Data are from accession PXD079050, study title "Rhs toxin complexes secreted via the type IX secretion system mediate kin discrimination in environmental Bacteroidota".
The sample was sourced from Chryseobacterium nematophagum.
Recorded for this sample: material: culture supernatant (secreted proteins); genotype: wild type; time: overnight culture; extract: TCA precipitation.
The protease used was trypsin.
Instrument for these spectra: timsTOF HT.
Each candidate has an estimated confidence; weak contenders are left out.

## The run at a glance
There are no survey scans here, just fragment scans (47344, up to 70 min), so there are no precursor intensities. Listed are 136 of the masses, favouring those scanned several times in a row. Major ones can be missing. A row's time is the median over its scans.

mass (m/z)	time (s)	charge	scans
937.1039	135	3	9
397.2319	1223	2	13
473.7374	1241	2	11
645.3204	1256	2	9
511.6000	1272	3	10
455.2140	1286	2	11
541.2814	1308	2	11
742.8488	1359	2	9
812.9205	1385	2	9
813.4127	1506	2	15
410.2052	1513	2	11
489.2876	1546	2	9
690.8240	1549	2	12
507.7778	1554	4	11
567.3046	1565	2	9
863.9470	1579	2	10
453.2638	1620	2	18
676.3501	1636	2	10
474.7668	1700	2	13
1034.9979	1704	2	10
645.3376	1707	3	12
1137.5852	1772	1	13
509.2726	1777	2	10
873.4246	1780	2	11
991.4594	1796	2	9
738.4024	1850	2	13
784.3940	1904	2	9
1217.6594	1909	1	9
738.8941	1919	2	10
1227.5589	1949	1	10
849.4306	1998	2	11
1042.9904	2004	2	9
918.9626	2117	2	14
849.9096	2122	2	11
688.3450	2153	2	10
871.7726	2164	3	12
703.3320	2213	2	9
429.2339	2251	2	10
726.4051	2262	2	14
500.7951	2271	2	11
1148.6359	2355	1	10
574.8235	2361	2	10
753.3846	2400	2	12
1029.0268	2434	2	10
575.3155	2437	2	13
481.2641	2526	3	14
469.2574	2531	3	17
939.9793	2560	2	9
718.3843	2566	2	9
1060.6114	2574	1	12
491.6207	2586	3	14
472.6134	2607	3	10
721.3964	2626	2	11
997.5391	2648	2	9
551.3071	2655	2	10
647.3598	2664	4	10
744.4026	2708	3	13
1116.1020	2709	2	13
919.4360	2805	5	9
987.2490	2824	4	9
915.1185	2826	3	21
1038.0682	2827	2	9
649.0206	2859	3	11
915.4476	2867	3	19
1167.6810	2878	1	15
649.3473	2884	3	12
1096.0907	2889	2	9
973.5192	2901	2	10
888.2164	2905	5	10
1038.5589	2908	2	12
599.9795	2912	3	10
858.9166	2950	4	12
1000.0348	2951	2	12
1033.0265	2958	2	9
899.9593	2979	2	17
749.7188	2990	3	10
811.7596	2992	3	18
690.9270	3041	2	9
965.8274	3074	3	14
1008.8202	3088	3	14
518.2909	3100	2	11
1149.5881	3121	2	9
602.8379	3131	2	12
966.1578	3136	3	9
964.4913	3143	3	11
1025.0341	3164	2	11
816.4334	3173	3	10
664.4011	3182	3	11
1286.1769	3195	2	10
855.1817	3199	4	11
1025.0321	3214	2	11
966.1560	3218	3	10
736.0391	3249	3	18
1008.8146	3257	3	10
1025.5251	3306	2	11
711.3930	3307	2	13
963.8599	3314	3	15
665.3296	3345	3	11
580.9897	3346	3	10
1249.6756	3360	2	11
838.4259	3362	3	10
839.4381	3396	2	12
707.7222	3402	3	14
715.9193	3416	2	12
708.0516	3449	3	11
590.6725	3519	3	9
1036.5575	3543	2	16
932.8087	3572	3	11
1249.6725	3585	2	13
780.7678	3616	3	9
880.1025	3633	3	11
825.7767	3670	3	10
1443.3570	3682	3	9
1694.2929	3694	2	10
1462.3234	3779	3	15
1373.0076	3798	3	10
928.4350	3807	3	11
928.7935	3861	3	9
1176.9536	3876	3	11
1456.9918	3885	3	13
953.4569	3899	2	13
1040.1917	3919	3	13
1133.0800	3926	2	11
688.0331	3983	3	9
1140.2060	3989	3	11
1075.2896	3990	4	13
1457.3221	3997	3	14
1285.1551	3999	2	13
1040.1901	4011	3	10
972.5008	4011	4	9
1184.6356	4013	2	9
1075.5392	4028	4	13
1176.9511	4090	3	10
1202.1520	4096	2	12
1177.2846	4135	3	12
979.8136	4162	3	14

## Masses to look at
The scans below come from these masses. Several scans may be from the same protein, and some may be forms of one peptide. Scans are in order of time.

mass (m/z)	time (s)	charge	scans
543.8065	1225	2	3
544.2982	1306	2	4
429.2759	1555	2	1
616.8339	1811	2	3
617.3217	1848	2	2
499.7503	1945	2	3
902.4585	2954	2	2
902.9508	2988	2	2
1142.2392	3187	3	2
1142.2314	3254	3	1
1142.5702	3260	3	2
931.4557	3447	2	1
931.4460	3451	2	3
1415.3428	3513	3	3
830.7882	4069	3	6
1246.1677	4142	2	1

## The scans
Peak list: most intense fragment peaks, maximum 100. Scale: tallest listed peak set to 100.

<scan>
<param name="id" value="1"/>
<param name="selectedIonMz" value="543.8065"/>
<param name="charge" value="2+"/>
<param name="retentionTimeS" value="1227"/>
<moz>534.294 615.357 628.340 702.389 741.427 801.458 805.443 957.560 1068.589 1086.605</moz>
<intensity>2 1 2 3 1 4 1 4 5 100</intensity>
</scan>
Interpreted peaks: 615.357 y6, 628.340 b6, 702.389 y7, 741.427 b7, 801.458 y8, 957.560 y9, 1086.605 parent
Best candidate: ERVSGVLNGR
Match probability: 0.90
From: Fibrobacter succinogenes major paralogous domain-containing protein (D1632_15975, A0A3M7LC58)

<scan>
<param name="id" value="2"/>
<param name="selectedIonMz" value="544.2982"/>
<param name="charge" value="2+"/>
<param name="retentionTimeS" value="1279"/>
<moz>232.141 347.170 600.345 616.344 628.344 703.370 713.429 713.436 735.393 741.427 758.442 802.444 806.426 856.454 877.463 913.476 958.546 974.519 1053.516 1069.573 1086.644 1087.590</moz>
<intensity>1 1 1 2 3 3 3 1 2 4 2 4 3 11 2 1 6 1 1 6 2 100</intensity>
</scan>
Compared with scan 1, the neutral mass is about 0.98 Da heavier. Shared peaks include that scan's b6 and b7. Shifted by that mass: that scan's y6 to 616.344, y7 to 703.370, y8 to 802.444, y9 to 958.546.
Interpreted peaks: 232.141 y2, 347.170 y3, 600.345 a6, 616.344 y6, 628.344 b6, 703.370 y7, 713.436 a7, 741.427 b7, 802.444 y8, 856.454 b8, 913.476 b9, 958.546 y9, 1087.590 parent
Best candidate: ERVSGVLN(+0.98)GR
Match probability: 0.99
From: Fibrobacter succinogenes major paralogous domain-containing protein (D1632_15975, A0A3M7LC58)

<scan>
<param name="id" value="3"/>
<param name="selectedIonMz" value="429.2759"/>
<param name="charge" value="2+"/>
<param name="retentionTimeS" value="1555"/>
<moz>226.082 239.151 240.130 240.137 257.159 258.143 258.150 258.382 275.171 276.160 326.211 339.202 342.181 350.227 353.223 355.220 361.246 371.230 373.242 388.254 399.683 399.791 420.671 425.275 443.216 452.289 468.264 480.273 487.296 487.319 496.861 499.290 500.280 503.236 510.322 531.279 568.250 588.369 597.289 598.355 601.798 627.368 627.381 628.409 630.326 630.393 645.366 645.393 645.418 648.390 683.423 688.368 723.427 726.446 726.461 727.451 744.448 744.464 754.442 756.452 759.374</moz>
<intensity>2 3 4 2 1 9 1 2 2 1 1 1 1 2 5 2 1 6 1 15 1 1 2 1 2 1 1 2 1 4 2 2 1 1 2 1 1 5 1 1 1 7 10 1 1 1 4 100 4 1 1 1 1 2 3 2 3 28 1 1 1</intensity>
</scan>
Interpreted peaks: 257.159 y2-H2O, 258.143 y2-NH3, 275.171 y2, 353.223 b4-H2O, 371.230 b4, 388.254 y3, 452.289 b5-H2O, 487.319 y4, 588.369 y5, 627.381 y6-H2O, 645.393 y6, 726.446 y7-H2O, 744.464 y7
Best candidate: LVGTVIQK
Match probability: 0.99
From: DUF4237 domain-containing protein (D1632_11045, A0A3M7LBH5)

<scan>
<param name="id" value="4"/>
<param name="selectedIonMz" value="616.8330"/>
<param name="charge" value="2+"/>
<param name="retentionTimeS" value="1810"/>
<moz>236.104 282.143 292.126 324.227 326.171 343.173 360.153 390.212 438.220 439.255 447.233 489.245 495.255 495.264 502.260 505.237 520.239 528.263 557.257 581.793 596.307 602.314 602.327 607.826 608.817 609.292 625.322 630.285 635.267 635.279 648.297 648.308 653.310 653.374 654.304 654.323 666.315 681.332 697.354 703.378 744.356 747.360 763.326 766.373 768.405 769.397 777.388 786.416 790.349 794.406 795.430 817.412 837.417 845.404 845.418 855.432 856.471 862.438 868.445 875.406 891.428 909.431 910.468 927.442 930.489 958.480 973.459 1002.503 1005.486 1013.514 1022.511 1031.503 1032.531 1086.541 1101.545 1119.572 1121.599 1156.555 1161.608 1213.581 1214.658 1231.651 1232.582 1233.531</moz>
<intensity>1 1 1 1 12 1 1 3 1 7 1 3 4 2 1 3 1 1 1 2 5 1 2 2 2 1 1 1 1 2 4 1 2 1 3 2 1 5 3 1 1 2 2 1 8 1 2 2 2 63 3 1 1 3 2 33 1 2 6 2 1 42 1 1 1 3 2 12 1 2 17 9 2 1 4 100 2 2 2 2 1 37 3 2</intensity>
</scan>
Interpreted peaks: 324.227 b3, 326.171 PID internal, 439.255 b4, 495.255 y4, 520.239 PTTGY internal, 596.307 y5, 607.826 parent-H2O^2, 625.322 PIDPTT internal, 648.297 PTTGYQ internal, 697.354 y6, 777.388 y7-NH3, 794.406 y7, 795.430 b8, 891.428 y8-H2O, 909.431 y8, 930.489 a9, 958.480 b9, 1005.486 y9-NH3, 1022.511 y9, 1086.541 b10, 1101.545 y10-H2O, 1119.572 y10
Best candidate: IPIDPTTGYQK
Match probability: 0.99
From: DUF4237 domain-containing protein (D1632_11045, A0A3M7LBH5)

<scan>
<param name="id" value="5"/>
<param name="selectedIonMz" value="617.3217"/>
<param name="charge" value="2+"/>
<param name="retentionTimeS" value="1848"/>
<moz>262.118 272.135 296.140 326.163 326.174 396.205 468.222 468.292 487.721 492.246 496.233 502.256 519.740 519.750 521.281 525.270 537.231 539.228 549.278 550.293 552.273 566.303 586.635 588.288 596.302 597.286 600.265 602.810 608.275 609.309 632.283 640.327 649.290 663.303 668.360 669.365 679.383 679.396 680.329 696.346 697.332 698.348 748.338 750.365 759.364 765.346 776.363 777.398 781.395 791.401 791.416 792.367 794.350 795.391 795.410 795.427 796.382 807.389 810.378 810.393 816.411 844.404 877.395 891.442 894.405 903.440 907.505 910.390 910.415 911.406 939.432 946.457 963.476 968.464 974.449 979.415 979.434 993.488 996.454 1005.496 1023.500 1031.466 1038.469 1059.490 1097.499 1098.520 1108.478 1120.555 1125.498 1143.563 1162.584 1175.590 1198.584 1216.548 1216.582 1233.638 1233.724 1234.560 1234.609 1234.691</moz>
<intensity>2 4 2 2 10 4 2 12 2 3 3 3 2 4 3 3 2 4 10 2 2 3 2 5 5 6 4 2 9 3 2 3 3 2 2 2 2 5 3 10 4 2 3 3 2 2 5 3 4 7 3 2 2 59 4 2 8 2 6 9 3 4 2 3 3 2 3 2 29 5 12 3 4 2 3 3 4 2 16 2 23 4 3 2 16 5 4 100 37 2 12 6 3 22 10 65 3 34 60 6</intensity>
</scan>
Against scan 4, this peptide measures about 0.98 Da heavier. The peaks in common include scan 4's b8. Moved by the same mass: scan 4's y5 to 597.286, y7 to 795.391, y8 to 910.415, y9 to 1023.500, y10 to 1120.555.
Interpreted peaks: 326.174 PID internal, 552.273 y10-NH3^2, 597.286 y5, 680.329 y6-H2O, 795.391 y7, 795.427 b8, 910.415 y8, 1005.496 y9-H2O, 1023.500 y9, 1120.555 y10, 1233.638 parent
Best candidate: IPIDPTTGYQ(+0.98)K
Match probability: 0.90
From: DUF4237 domain-containing protein (D1632_11045, A0A3M7LBH5)

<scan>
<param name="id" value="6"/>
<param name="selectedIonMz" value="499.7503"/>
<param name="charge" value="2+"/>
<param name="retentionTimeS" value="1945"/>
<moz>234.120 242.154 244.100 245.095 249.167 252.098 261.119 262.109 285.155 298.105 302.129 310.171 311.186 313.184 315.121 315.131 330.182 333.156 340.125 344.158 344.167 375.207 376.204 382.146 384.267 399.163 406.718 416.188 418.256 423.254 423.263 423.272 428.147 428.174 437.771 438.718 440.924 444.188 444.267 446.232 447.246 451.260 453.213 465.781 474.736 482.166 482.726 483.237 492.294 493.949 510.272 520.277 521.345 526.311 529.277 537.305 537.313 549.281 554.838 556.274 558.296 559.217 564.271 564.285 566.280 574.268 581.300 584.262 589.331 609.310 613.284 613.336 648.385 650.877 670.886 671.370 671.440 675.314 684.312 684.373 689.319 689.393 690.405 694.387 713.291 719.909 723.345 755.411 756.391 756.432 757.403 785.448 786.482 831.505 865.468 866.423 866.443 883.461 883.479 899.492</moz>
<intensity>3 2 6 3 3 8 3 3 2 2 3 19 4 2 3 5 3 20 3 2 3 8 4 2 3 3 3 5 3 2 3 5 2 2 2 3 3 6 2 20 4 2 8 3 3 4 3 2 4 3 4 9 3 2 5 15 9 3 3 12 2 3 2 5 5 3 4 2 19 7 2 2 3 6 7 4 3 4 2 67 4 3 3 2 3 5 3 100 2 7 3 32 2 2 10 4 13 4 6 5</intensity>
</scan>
Interpreted peaks: 298.105 b3-NH3, 310.171 y2, 315.131 b3, 333.156 AFN internal, 375.207 FNL internal, 423.263 y3, 444.188 b4-H2O, 520.277 y4-NH3, 537.305 y4, 559.217 b5-NH3, 684.373 y5, 689.319 b6, 755.411 y6, 866.443 y7-NH3, 883.461 y7
Best candidate: DQAFNLYK
Match probability: 0.99
From: DUF4237 domain-containing protein (D1632_11045, A0A3M7LBH5)

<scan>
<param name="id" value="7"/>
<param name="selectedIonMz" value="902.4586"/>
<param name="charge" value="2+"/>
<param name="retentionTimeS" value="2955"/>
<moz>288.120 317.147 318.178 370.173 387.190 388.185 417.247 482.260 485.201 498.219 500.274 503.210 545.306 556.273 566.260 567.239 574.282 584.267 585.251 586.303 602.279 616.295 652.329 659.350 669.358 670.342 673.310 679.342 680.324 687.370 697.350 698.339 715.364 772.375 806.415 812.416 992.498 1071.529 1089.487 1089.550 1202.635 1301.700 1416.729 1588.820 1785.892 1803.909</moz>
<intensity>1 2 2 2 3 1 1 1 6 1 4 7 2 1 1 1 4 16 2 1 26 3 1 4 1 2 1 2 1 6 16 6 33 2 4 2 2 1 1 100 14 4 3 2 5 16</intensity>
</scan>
Interpreted peaks: 288.120 TAD internal, 317.147 b3, 318.178 y4, 370.173 b4-H2O, 387.190 TADV internal, 388.185 b4, 417.247 y5, 485.201 b5-H2O, 503.210 b5, 545.306 y6, 574.282 a6, 584.267 b6-H2O, 585.251 b6-NH3, 602.279 b6, 659.350 y7, 673.310 PWFNQ internal, 687.370 a7, 697.350 b7-H2O, 698.339 b7-NH3, 715.364 b7, 772.375 PWFNQV internal, 806.415 y8, 812.416 b8, 992.498 y9, 1089.550 y10, 1202.635 y11, 1301.700 y12, 1416.729 y13, 1588.820 y15, 1803.909 parent
Best candidate: SQTADVIPWFNQVGGGK
Match probability: 0.99
From: DUF4237 domain-containing protein (D1632_11045, A0A3M7LBH5)

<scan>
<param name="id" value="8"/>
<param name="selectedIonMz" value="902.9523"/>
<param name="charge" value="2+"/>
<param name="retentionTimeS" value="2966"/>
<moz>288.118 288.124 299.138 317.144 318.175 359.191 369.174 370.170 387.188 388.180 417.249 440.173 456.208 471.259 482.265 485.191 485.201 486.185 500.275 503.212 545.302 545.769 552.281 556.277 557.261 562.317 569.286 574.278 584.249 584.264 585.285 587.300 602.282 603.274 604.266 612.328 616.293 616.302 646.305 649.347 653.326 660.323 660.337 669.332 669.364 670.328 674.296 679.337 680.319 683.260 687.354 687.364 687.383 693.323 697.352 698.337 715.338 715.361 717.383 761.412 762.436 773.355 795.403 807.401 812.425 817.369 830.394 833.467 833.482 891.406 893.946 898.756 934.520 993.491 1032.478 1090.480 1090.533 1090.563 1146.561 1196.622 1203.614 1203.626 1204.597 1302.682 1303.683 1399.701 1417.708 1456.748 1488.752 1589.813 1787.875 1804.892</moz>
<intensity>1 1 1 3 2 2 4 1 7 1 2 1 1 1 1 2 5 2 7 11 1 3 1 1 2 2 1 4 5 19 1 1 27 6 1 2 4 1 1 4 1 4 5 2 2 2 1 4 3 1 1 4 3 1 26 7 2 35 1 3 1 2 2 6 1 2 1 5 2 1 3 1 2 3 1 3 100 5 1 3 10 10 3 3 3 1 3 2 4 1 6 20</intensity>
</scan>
Against scan 7, this peptide measures about 0.99 Da heavier. Shared peaks include scan 7's b4, b5, b6, b7, b8, y4, y5 and y6. Moved by the same mass: scan 7's y7 to 660.337, y8 to 807.401, y9 to 993.491, y10 to 1090.533, y11 to 1203.614.
Interpreted peaks: 288.118 TAD internal, 299.138 b3-H2O, 317.144 b3, 318.175 y4, 370.170 b4-H2O, 387.188 TADV internal, 388.180 b4, 417.249 y5, 485.201 b5-H2O, 486.185 b5-NH3, 503.212 b5, 545.302 y6, 545.769 y10^2, 584.264 b6-H2O, 602.282 b6, 660.337 y7, 674.296 PWFN(+0.98)Q internal, 687.364 a7, 697.352 b7-H2O, 698.337 b7-NH3, 715.361 b7, 795.403 y15^2, 807.401 y8, 812.425 b8, 893.946 parent-H2O^2, 993.491 y9, 1090.533 y10, 1203.614 y11, 1302.682 y12, 1303.683 y12 isotope, 1399.701 y13-H2O, 1417.708 y13, 1488.752 y14, 1589.813 y15, 1804.892 parent
Best candidate: SQTADVIPWFN(+0.98)QVGGGK
Match probability: 0.85
Lower-ranked matches: SQTADVIPWFNQ(+0.98)VGGGK - 0.10
From: DUF4237 domain-containing protein (D1632_11045, A0A3M7LBH5)

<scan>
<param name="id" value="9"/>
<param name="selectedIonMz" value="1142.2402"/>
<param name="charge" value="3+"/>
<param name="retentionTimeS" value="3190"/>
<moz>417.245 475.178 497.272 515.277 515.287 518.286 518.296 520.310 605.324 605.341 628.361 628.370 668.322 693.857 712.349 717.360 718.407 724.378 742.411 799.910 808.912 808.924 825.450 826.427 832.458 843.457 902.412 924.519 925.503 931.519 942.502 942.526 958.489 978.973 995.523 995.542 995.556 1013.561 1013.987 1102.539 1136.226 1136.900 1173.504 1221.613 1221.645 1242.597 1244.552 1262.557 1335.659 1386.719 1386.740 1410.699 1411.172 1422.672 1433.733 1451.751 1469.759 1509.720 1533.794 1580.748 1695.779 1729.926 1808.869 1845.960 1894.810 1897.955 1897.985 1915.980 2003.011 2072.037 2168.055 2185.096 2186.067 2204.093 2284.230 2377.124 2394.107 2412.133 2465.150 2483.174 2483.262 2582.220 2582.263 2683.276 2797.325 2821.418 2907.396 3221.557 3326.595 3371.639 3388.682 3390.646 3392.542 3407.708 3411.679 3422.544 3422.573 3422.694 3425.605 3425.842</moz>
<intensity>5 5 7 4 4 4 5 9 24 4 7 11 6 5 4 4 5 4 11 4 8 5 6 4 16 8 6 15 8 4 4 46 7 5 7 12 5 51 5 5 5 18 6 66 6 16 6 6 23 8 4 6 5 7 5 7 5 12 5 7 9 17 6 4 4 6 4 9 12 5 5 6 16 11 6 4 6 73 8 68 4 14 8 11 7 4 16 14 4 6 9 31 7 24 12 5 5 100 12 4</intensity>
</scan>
Interpreted peaks: 417.245 y4, 497.272 b5-H2O, 515.287 b5, 518.296 y5, 605.324 y6, 628.370 b6, 668.322 y12^2, 718.407 y7, 742.411 b7, 825.450 b8-H2O, 826.427 b8-NH3, 832.458 y8, 843.457 b8, 924.519 b9-H2O, 925.503 b9-NH3, 942.526 b9, 995.523 y9, 995.556 b10-H2O, 1013.561 b10, 1013.987 y19^2, 1136.226 parent-H2O^3, 1221.613 y11, 1335.659 y12, 1422.672 y13, 1451.751 b15-H2O, 1469.759 b15, 1509.720 y14, 1580.748 y15, 1695.779 y16, 1729.926 b17, 1808.869 y17, 1897.955 b19-H2O, 1915.980 b19, 2003.011 b20, 2072.037 b21-H2O, 2186.067 b22-H2O, 2204.093 b22, 2394.107 y23-H2O, 2412.133 y23, 2465.150 y24-H2O, 2483.174 y24, 2582.220 y25, 2683.276 y26, 2797.325 y27, 2907.396 b28, 3221.557 b31
Best candidate: ISNSILNTVAPNSSAFIDASSNPEYNLSTNVGK
Match probability: 0.99
From: Fibrobacter succinogenes major paralogous domain-containing protein (D1632_15975, A0A3M7LC58)

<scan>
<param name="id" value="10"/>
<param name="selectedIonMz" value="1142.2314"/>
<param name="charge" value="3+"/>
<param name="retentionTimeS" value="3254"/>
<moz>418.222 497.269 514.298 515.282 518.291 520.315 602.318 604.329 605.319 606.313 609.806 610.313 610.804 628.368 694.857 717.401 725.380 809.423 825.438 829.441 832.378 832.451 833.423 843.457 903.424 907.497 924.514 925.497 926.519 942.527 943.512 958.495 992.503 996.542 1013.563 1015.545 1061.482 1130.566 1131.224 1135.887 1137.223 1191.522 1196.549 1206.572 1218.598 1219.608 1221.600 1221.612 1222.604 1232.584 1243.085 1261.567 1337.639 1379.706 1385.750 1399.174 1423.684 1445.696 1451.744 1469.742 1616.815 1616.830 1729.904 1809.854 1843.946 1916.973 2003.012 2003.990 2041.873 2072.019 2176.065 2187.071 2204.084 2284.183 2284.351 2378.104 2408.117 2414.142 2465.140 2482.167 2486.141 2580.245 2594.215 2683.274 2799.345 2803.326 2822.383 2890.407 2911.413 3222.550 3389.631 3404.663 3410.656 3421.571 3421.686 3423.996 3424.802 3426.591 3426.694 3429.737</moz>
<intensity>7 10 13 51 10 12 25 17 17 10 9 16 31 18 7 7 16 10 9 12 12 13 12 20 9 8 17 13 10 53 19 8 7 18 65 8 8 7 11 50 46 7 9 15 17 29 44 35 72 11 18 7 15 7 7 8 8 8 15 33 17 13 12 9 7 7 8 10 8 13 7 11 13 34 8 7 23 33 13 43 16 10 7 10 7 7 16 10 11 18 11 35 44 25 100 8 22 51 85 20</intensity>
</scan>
Same precursor as scan 9. Shared peaks include that scan's b17, b20, b22, y5, y6, y8, y11 and y26.
Interpreted peaks: 497.269 b5-H2O, 515.282 b5, 518.291 y5, 605.319 y6, 628.368 b6, 725.380 b7-NH3, 825.438 b8-H2O, 832.451 y8, 843.457 b8, 924.514 b9-H2O, 925.497 b9-NH3, 942.527 b9, 996.542 b10-NH3, 1013.563 b10, 1206.572 y23^2, 1221.612 y11, 1399.174 y27^2, 1451.744 b15-H2O, 1469.742 b15, 1616.830 b16, 1729.904 b17, 2003.012 b20, 2072.019 b21-H2O, 2187.071 b22-NH3, 2204.084 b22, 2465.140 y24-H2O, 2683.274 y26, 2803.326 b27-NH3, 2890.407 b28-NH3
Best candidate: ISNSILNTVAPNSSAFIDASSNPEYNLSTNVGK
Match probability: 0.90
From: Fibrobacter succinogenes major paralogous domain-containing protein (D1632_15975, A0A3M7LC58)

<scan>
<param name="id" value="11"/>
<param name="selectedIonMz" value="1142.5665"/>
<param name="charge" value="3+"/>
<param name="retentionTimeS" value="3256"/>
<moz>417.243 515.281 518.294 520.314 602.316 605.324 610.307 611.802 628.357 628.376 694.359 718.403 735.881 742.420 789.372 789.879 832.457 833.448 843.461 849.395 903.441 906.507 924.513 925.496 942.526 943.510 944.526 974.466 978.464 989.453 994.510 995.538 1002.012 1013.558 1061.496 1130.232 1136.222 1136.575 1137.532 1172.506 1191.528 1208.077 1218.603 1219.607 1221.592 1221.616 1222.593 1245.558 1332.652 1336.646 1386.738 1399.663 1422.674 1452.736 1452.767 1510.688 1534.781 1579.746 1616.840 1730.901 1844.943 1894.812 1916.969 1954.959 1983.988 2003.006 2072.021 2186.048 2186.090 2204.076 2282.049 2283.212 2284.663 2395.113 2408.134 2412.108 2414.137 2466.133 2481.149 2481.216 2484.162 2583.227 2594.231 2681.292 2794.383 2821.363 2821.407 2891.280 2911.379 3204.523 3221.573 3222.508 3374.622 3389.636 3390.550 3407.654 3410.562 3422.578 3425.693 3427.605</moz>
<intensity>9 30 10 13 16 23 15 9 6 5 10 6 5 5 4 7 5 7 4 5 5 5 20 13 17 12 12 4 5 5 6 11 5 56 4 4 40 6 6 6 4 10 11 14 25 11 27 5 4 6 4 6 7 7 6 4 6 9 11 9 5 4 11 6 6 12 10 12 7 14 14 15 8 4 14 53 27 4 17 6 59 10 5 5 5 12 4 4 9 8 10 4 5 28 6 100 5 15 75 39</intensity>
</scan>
Against scan 9, this peptide measures about 0.98 Da heavier. Recurring here: scan 9's b9, b10, b20, b22, y4, y5, y6 and y7. Shifted by that mass: that scan's b31 to 3222.508, y8 to 833.448, y11 to 1222.593, y12 to 1336.646, y14 to 1510.688.
Interpreted peaks: 417.243 y4, 515.281 b5, 518.294 y5, 605.324 y6, 611.802 y11^2, 628.376 b6, 718.403 y7, 742.420 b7, 833.448 y8, 843.461 b8, 924.513 b9-H2O, 925.496 b9-NH3, 942.526 b9, 995.538 b10-H2O, 1013.558 b10, 1136.575 parent-H2O^3, 1222.593 y11, 1336.646 y12, 1399.663 y27^2, 1452.736 b15-NH3, 1510.688 y14, 1616.840 b16, 1844.943 b18, 2003.006 b20, 2072.021 b21-H2O, 2186.090 b22-H2O, 2204.076 b22, 2395.113 y23-H2O, 2466.133 y24-H2O, 2484.162 y24, 2583.227 y25, 2821.363 b27, 2911.379 y28, 3204.523 b31-H2O, 3222.508 b31, 3425.693 parent
Best candidate: ISNSILNTVAPNSSAFIDASSNPEYN(+0.98)LSTNVGK
Match probability: 0.85
From: Fibrobacter succinogenes major paralogous domain-containing protein (D1632_15975, A0A3M7LC58)

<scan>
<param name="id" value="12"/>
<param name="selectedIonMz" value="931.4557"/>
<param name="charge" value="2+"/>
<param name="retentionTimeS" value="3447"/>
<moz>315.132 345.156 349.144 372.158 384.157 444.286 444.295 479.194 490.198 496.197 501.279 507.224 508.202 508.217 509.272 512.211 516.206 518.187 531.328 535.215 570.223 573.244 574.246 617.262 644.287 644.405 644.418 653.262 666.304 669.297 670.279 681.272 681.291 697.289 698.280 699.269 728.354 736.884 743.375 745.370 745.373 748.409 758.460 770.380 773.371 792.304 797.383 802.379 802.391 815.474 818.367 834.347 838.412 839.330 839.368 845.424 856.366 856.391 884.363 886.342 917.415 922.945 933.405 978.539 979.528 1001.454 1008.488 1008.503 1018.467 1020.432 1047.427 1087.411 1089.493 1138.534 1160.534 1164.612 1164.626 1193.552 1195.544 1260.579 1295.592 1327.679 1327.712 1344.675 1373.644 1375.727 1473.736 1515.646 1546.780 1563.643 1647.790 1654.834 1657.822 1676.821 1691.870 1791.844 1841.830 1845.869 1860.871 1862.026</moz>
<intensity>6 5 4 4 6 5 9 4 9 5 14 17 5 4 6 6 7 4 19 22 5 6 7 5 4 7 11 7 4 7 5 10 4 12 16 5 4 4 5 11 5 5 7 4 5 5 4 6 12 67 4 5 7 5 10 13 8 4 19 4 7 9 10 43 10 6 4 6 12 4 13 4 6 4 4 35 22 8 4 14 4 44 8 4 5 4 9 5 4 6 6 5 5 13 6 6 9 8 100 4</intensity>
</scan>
Interpreted peaks: 315.132 b3, 372.158 b4, 384.157 GYY internal, 444.295 y4, 507.224 a5, 518.187 b5-NH3, 531.328 y5, 535.215 b5, 644.405 y6, 698.280 b6, 736.884 y12-H2O^2, 758.460 y7, 815.474 y8, 838.412 y14^2, 856.366 a7, 884.363 b7, 922.945 parent-NH3^2, 978.539 y9, 1047.427 b8, 1087.411 b9-NH3, 1164.612 y10, 1327.679 y11, 1473.736 y12-NH3, 1657.822 y14-H2O
Best candidate: GEQGYYWYGNISGVIR
Match probability: 0.99
From: Fibrobacter succinogenes major paralogous domain-containing protein (D1632_15975, A0A3M7LC58)
Likely co-fragmented peptide: NMVTGAAQMDGAILVC(+57.02)AATDGPM(+15.99)PQTR (3+, m/z 931.43): 501.279 y4, 745.370 y6, 802.391 y7, 917.415 y8, 1018.467 y9, 1160.534 y11, 1260.579 b13

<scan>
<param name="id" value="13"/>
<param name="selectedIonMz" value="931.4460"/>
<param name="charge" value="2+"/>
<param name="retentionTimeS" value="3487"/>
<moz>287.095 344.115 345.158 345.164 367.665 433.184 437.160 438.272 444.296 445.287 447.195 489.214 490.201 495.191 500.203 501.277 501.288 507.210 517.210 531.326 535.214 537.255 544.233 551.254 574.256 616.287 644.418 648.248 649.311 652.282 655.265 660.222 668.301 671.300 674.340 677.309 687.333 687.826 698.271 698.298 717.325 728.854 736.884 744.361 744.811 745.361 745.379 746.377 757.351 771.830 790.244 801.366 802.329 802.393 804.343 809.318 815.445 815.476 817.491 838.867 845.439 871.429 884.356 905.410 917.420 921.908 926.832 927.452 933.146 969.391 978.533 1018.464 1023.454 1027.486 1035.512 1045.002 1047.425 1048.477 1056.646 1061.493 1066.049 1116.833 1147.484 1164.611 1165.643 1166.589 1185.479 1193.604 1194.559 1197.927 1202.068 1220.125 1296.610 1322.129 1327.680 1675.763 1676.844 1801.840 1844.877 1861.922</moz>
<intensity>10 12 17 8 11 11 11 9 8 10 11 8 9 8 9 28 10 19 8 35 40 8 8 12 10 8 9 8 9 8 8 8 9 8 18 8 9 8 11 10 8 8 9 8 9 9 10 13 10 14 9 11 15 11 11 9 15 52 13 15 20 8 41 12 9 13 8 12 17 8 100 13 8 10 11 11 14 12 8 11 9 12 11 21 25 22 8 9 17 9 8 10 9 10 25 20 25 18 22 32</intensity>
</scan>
The same precursor as scan 12. Shared peaks include scan 12's b8, y4, y5, y6, y8, y9, y10 and y11.
Interpreted peaks: 444.296 y4, 517.210 b5-H2O, 531.326 y5, 535.214 b5, 644.418 y6, 698.271 b6, 736.884 y12-H2O^2, 815.476 y8, 884.356 b7, 978.533 y9, 1047.425 b8, 1164.611 y10, 1327.680 y11
Best candidate: GEQGYYWYGNISGVIR
Match probability: 0.90
From: Fibrobacter succinogenes major paralogous domain-containing protein (D1632_15975, A0A3M7LC58)
Likely co-fragmented peptide: NMVTGAAQMDGAILVC(+57.02)AATDGPM(+15.99)PQTR (3+, m/z 931.43): 345.158 b3, 501.277 y4, 745.361 y6, 802.393 y7, 917.420 y8, 1018.464 y9, 1147.484 b12

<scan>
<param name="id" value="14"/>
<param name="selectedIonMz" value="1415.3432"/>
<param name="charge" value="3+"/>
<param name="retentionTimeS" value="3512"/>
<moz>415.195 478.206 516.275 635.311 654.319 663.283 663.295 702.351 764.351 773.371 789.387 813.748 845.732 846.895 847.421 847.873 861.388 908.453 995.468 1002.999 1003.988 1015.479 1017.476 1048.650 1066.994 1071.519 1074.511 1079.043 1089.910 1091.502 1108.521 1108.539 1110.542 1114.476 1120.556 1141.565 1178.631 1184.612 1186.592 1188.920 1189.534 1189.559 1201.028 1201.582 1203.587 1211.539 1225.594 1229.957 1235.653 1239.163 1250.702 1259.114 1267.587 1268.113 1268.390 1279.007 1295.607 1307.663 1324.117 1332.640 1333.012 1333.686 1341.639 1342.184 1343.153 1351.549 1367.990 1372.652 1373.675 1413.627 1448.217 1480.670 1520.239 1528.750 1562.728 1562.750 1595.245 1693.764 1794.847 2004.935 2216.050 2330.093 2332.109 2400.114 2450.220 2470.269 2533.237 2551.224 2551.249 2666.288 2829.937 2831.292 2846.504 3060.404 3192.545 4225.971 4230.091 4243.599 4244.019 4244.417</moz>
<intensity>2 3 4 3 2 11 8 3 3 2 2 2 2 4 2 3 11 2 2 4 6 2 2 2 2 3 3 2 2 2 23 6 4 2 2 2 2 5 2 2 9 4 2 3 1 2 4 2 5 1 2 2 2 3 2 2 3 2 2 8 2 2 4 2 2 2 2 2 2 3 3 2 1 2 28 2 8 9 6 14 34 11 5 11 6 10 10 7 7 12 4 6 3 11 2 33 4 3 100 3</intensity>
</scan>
Interpreted peaks: 478.206 b3, 516.275 y5, 663.283 b5, 702.351 y6, 789.387 y7, 861.388 b7, 1017.476 y9, 1071.519 b9, 1074.511 y10, 1108.521 y20^2, 1184.612 b10, 1189.534 y11, 1372.652 y25^2, 1562.728 y14, 1693.764 y15, 1794.847 y16, 2004.935 y18, 2216.050 y20, 2330.093 y21, 2450.220 b22, 2533.237 b23-H2O, 2551.249 b23, 2831.292 y26, 3060.404 y28, 4244.019 parent
Best candidate: YQWGQPTPLITQSDDIANPNPITMPLYN(+0.98)GNNSWNSPAK
Match probability: 0.98
From: Fibrobacter succinogenes major paralogous domain-containing protein (D1632_15975, A0A3M7LC58)

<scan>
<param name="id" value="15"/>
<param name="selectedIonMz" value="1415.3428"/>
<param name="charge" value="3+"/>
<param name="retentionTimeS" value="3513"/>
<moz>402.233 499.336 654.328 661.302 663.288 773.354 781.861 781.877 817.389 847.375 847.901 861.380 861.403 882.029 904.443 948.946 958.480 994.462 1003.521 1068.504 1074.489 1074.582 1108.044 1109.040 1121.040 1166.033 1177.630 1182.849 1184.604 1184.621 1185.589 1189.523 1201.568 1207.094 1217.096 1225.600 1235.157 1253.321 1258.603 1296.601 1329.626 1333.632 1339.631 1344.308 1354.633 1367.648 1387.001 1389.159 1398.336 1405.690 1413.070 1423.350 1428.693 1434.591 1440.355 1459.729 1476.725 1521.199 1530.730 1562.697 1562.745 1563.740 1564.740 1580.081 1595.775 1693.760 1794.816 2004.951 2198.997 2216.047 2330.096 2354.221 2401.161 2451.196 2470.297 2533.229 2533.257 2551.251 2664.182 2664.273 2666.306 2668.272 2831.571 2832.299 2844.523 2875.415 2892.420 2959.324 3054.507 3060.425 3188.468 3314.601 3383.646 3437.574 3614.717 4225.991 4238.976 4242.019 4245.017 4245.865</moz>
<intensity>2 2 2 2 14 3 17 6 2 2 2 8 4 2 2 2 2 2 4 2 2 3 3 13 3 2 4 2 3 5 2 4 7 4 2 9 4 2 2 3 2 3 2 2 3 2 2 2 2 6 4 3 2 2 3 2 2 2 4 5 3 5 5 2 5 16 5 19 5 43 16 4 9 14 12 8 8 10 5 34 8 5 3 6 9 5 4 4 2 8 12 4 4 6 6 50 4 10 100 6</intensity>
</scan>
The same precursor as scan 14 and at about the same time. Recurring here: scan 14's y11, y14, y15, y16, y18, y20, y21 and y28.
Interpreted peaks: 402.233 y4, 654.328 PNPITM internal, 663.288 b5, 773.354 y14-NH3^2, 781.861 y14^2, 847.375 y15^2, 861.380 b7, 994.462 y18-NH3^2, 1074.489 y10, 1184.604 b10, 1189.523 y11, 1530.730 y28^2, 1562.745 y14, 1563.740 y14 isotope, 1564.740 y14 2nd isotope, 1693.760 y15, 1794.816 y16, 2004.951 y18, 2198.997 y20-NH3, 2216.047 y20, 2330.096 y21, 2401.161 y22, 2533.229 b23-H2O, 2551.251 b23, 2664.273 b24-H2O, 2875.415 b26-NH3, 2892.420 b26, 2959.324 y27, 3060.425 y28, 3383.646 y31, 3437.574 b31-H2O
Best candidate: YQWGQPTPLITQSDDIANPNPITMPLYN(+0.98)GNNSWNSPAK
Match probability: 0.85
From: Fibrobacter succinogenes major paralogous domain-containing protein (D1632_15975, A0A3M7LC58)

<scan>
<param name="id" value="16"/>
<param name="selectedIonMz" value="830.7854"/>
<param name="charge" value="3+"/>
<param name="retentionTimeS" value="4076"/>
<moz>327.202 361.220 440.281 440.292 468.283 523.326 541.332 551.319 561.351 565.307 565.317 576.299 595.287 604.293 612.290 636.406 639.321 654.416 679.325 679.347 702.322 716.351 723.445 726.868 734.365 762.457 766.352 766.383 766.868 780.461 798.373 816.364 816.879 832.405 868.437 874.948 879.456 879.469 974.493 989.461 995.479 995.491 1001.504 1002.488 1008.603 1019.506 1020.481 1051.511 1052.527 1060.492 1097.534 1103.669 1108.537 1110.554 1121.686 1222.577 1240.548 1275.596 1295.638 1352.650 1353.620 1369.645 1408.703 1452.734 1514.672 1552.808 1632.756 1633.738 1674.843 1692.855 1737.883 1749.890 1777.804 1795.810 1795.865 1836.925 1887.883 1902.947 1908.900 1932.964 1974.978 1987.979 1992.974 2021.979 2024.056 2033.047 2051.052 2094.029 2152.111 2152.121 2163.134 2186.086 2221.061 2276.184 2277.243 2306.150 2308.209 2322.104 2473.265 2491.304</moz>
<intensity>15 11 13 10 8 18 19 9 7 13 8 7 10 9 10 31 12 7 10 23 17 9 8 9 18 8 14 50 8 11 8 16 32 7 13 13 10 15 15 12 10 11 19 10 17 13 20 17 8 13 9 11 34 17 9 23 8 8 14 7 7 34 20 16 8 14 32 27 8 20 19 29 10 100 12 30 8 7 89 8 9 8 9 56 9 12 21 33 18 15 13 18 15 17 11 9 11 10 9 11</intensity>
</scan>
Interpreted peaks: 327.202 b3, 361.220 y3, 440.292 b4, 523.326 b5-H2O, 541.332 b5, 565.307 y5, 636.406 b6-H2O, 654.416 b6, 679.347 y6, 723.445 b7-H2O, 766.383 y7, 780.461 b8-H2O, 879.469 y8, 1008.603 b10, 1051.511 y10, 1103.669 b11-H2O, 1108.537 y11, 1121.686 b11, 1222.577 y12, 1369.645 y13, 1674.843 y16-H2O, 1692.855 y16, 1749.890 y17, 1836.925 y18, 1932.964 y19-NH3, 2033.047 y20-H2O, 2051.052 y20, 2277.243 y22
Best candidate: NVLLTLSGPLLFNGGDLSNGFSVR
Match probability: 0.99
From: Fibrobacter succinogenes major paralogous domain-containing protein (D1632_15975, A0A3M7LC58)

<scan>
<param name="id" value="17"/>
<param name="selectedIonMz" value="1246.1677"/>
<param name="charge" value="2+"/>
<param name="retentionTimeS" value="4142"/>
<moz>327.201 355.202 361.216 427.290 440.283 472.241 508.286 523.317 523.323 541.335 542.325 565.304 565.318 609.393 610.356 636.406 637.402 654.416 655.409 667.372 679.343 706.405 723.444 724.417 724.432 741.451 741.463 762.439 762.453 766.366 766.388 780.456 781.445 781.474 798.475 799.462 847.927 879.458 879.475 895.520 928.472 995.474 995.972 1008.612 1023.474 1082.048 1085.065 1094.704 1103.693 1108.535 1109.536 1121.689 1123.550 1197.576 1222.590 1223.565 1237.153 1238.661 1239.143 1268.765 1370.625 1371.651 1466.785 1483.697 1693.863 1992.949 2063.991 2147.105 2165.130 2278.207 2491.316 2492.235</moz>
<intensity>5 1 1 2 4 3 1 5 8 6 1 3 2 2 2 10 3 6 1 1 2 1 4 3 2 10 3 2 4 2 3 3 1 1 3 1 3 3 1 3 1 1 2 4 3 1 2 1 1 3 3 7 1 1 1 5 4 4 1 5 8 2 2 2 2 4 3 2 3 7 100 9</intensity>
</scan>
Relative to scan 16, the neutral mass is about 0.99 Da heavier. Recurring here: that scan's b10, b11, y3, y5, y6, y7, y8 and y11. Moved by the same mass: scan 16's y12 to 1223.565, y13 to 1370.625, y16 to 1693.863, y22 to 2278.207.
Interpreted peaks: 327.201 b3, 361.216 y3, 427.290 VLLT internal, 440.283 b4, 508.286 y4, 523.323 b5-H2O, 541.335 b5, 565.304 y5, 636.406 b6-H2O, 637.402 b6-NH3, 654.416 b6, 679.343 y6, 723.444 b7-H2O, 724.417 b7-NH3, 741.451 b7, 766.388 y7, 780.456 b8-H2O, 781.445 b8-NH3, 798.475 b8, 879.475 y8, 895.520 b9, 1008.612 b10, 1103.693 b11-H2O, 1108.535 y11, 1109.536 y11 isotope, 1121.689 b11, 1223.565 y12, 1237.153 parent-H2O^2, 1268.765 b12, 1370.625 y13, 1483.697 y14, 1693.863 y16, 2147.105 y21-H2O, 2165.130 y21, 2278.207 y22, 2491.316 parent
Best candidate: NVLLTLSGPLLFN(+0.98)GGDLSNGFSVR
Match probability: 0.85
From: Fibrobacter succinogenes major paralogous domain-containing protein (D1632_15975, A0A3M7LC58)

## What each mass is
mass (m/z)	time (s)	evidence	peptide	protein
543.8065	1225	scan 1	ERVSGVLNGR	Fibrobacter succinogenes major paralogous domain-containing protein (A0A3M7LC58)
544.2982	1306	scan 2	ERVSGVLN(+0.98)GR	Fibrobacter succinogenes major paralogous domain-containing protein (A0A3M7LC58)
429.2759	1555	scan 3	LVGTVIQK	DUF4237 domain-containing protein (A0A3M7LBH5)
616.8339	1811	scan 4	IPIDPTTGYQK	DUF4237 domain-containing protein (A0A3M7LBH5)
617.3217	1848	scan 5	IPIDPTTGYQ(+0.98)K	DUF4237 domain-containing protein (A0A3M7LBH5)
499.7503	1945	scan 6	DQAFNLYK	DUF4237 domain-containing protein (A0A3M7LBH5)
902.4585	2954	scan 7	SQTADVIPWFNQVGGGK	DUF4237 domain-containing protein (A0A3M7LBH5)
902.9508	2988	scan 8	SQTADVIPWFN(+0.98)QVGGGK (site uncertain)	DUF4237 domain-containing protein (A0A3M7LBH5)
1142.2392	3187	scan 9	ISNSILNTVAPNSSAFIDASSNPEYNLSTNVGK	Fibrobacter succinogenes major paralogous domain-containing protein (A0A3M7LC58)
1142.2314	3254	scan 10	ISNSILNTVAPNSSAFIDASSNPEYNLSTNVGK	Fibrobacter succinogenes major paralogous domain-containing protein (A0A3M7LC58)
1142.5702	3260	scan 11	ISNSILNTVAPNSSAFIDASSNPEYN(+0.98)LSTNVGK	Fibrobacter succinogenes major paralogous domain-containing protein (A0A3M7LC58)
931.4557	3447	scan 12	GEQGYYWYGNISGVIR	Fibrobacter succinogenes major paralogous domain-containing protein (A0A3M7LC58)
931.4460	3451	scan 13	GEQGYYWYGNISGVIR	Fibrobacter succinogenes major paralogous domain-containing protein (A0A3M7LC58)
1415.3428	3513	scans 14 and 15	YQWGQPTPLITQSDDIANPNPITMPLYN(+0.98)GNNSWNSPAK	Fibrobacter succinogenes major paralogous domain-containing protein (A0A3M7LC58)
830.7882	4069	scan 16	NVLLTLSGPLLFNGGDLSNGFSVR	Fibrobacter succinogenes major paralogous domain-containing protein (A0A3M7LC58)
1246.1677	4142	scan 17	NVLLTLSGPLLFN(+0.98)GGDLSNGFSVR	Fibrobacter succinogenes major paralogous domain-containing protein (A0A3M7LC58)

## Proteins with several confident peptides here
- Scans 1, 2, 9, 10, 11, 12, 13, 14, 15, 16 and 17: 5 peptides of Fibrobacter succinogenes major paralogous domain-containing protein (D1632_15975, A0A3M7LC58). These scans cover residues 29-61, 401-438 and 501-550 of its 554 residues.
- Scans 3, 4, 5, 6, 7 and 8: 4 peptides of DUF4237 domain-containing protein (D1632_11045, A0A3M7LBH5). These scans cover residues 62-69, 173-189, 195-205 and 231-238 of its 238 residues.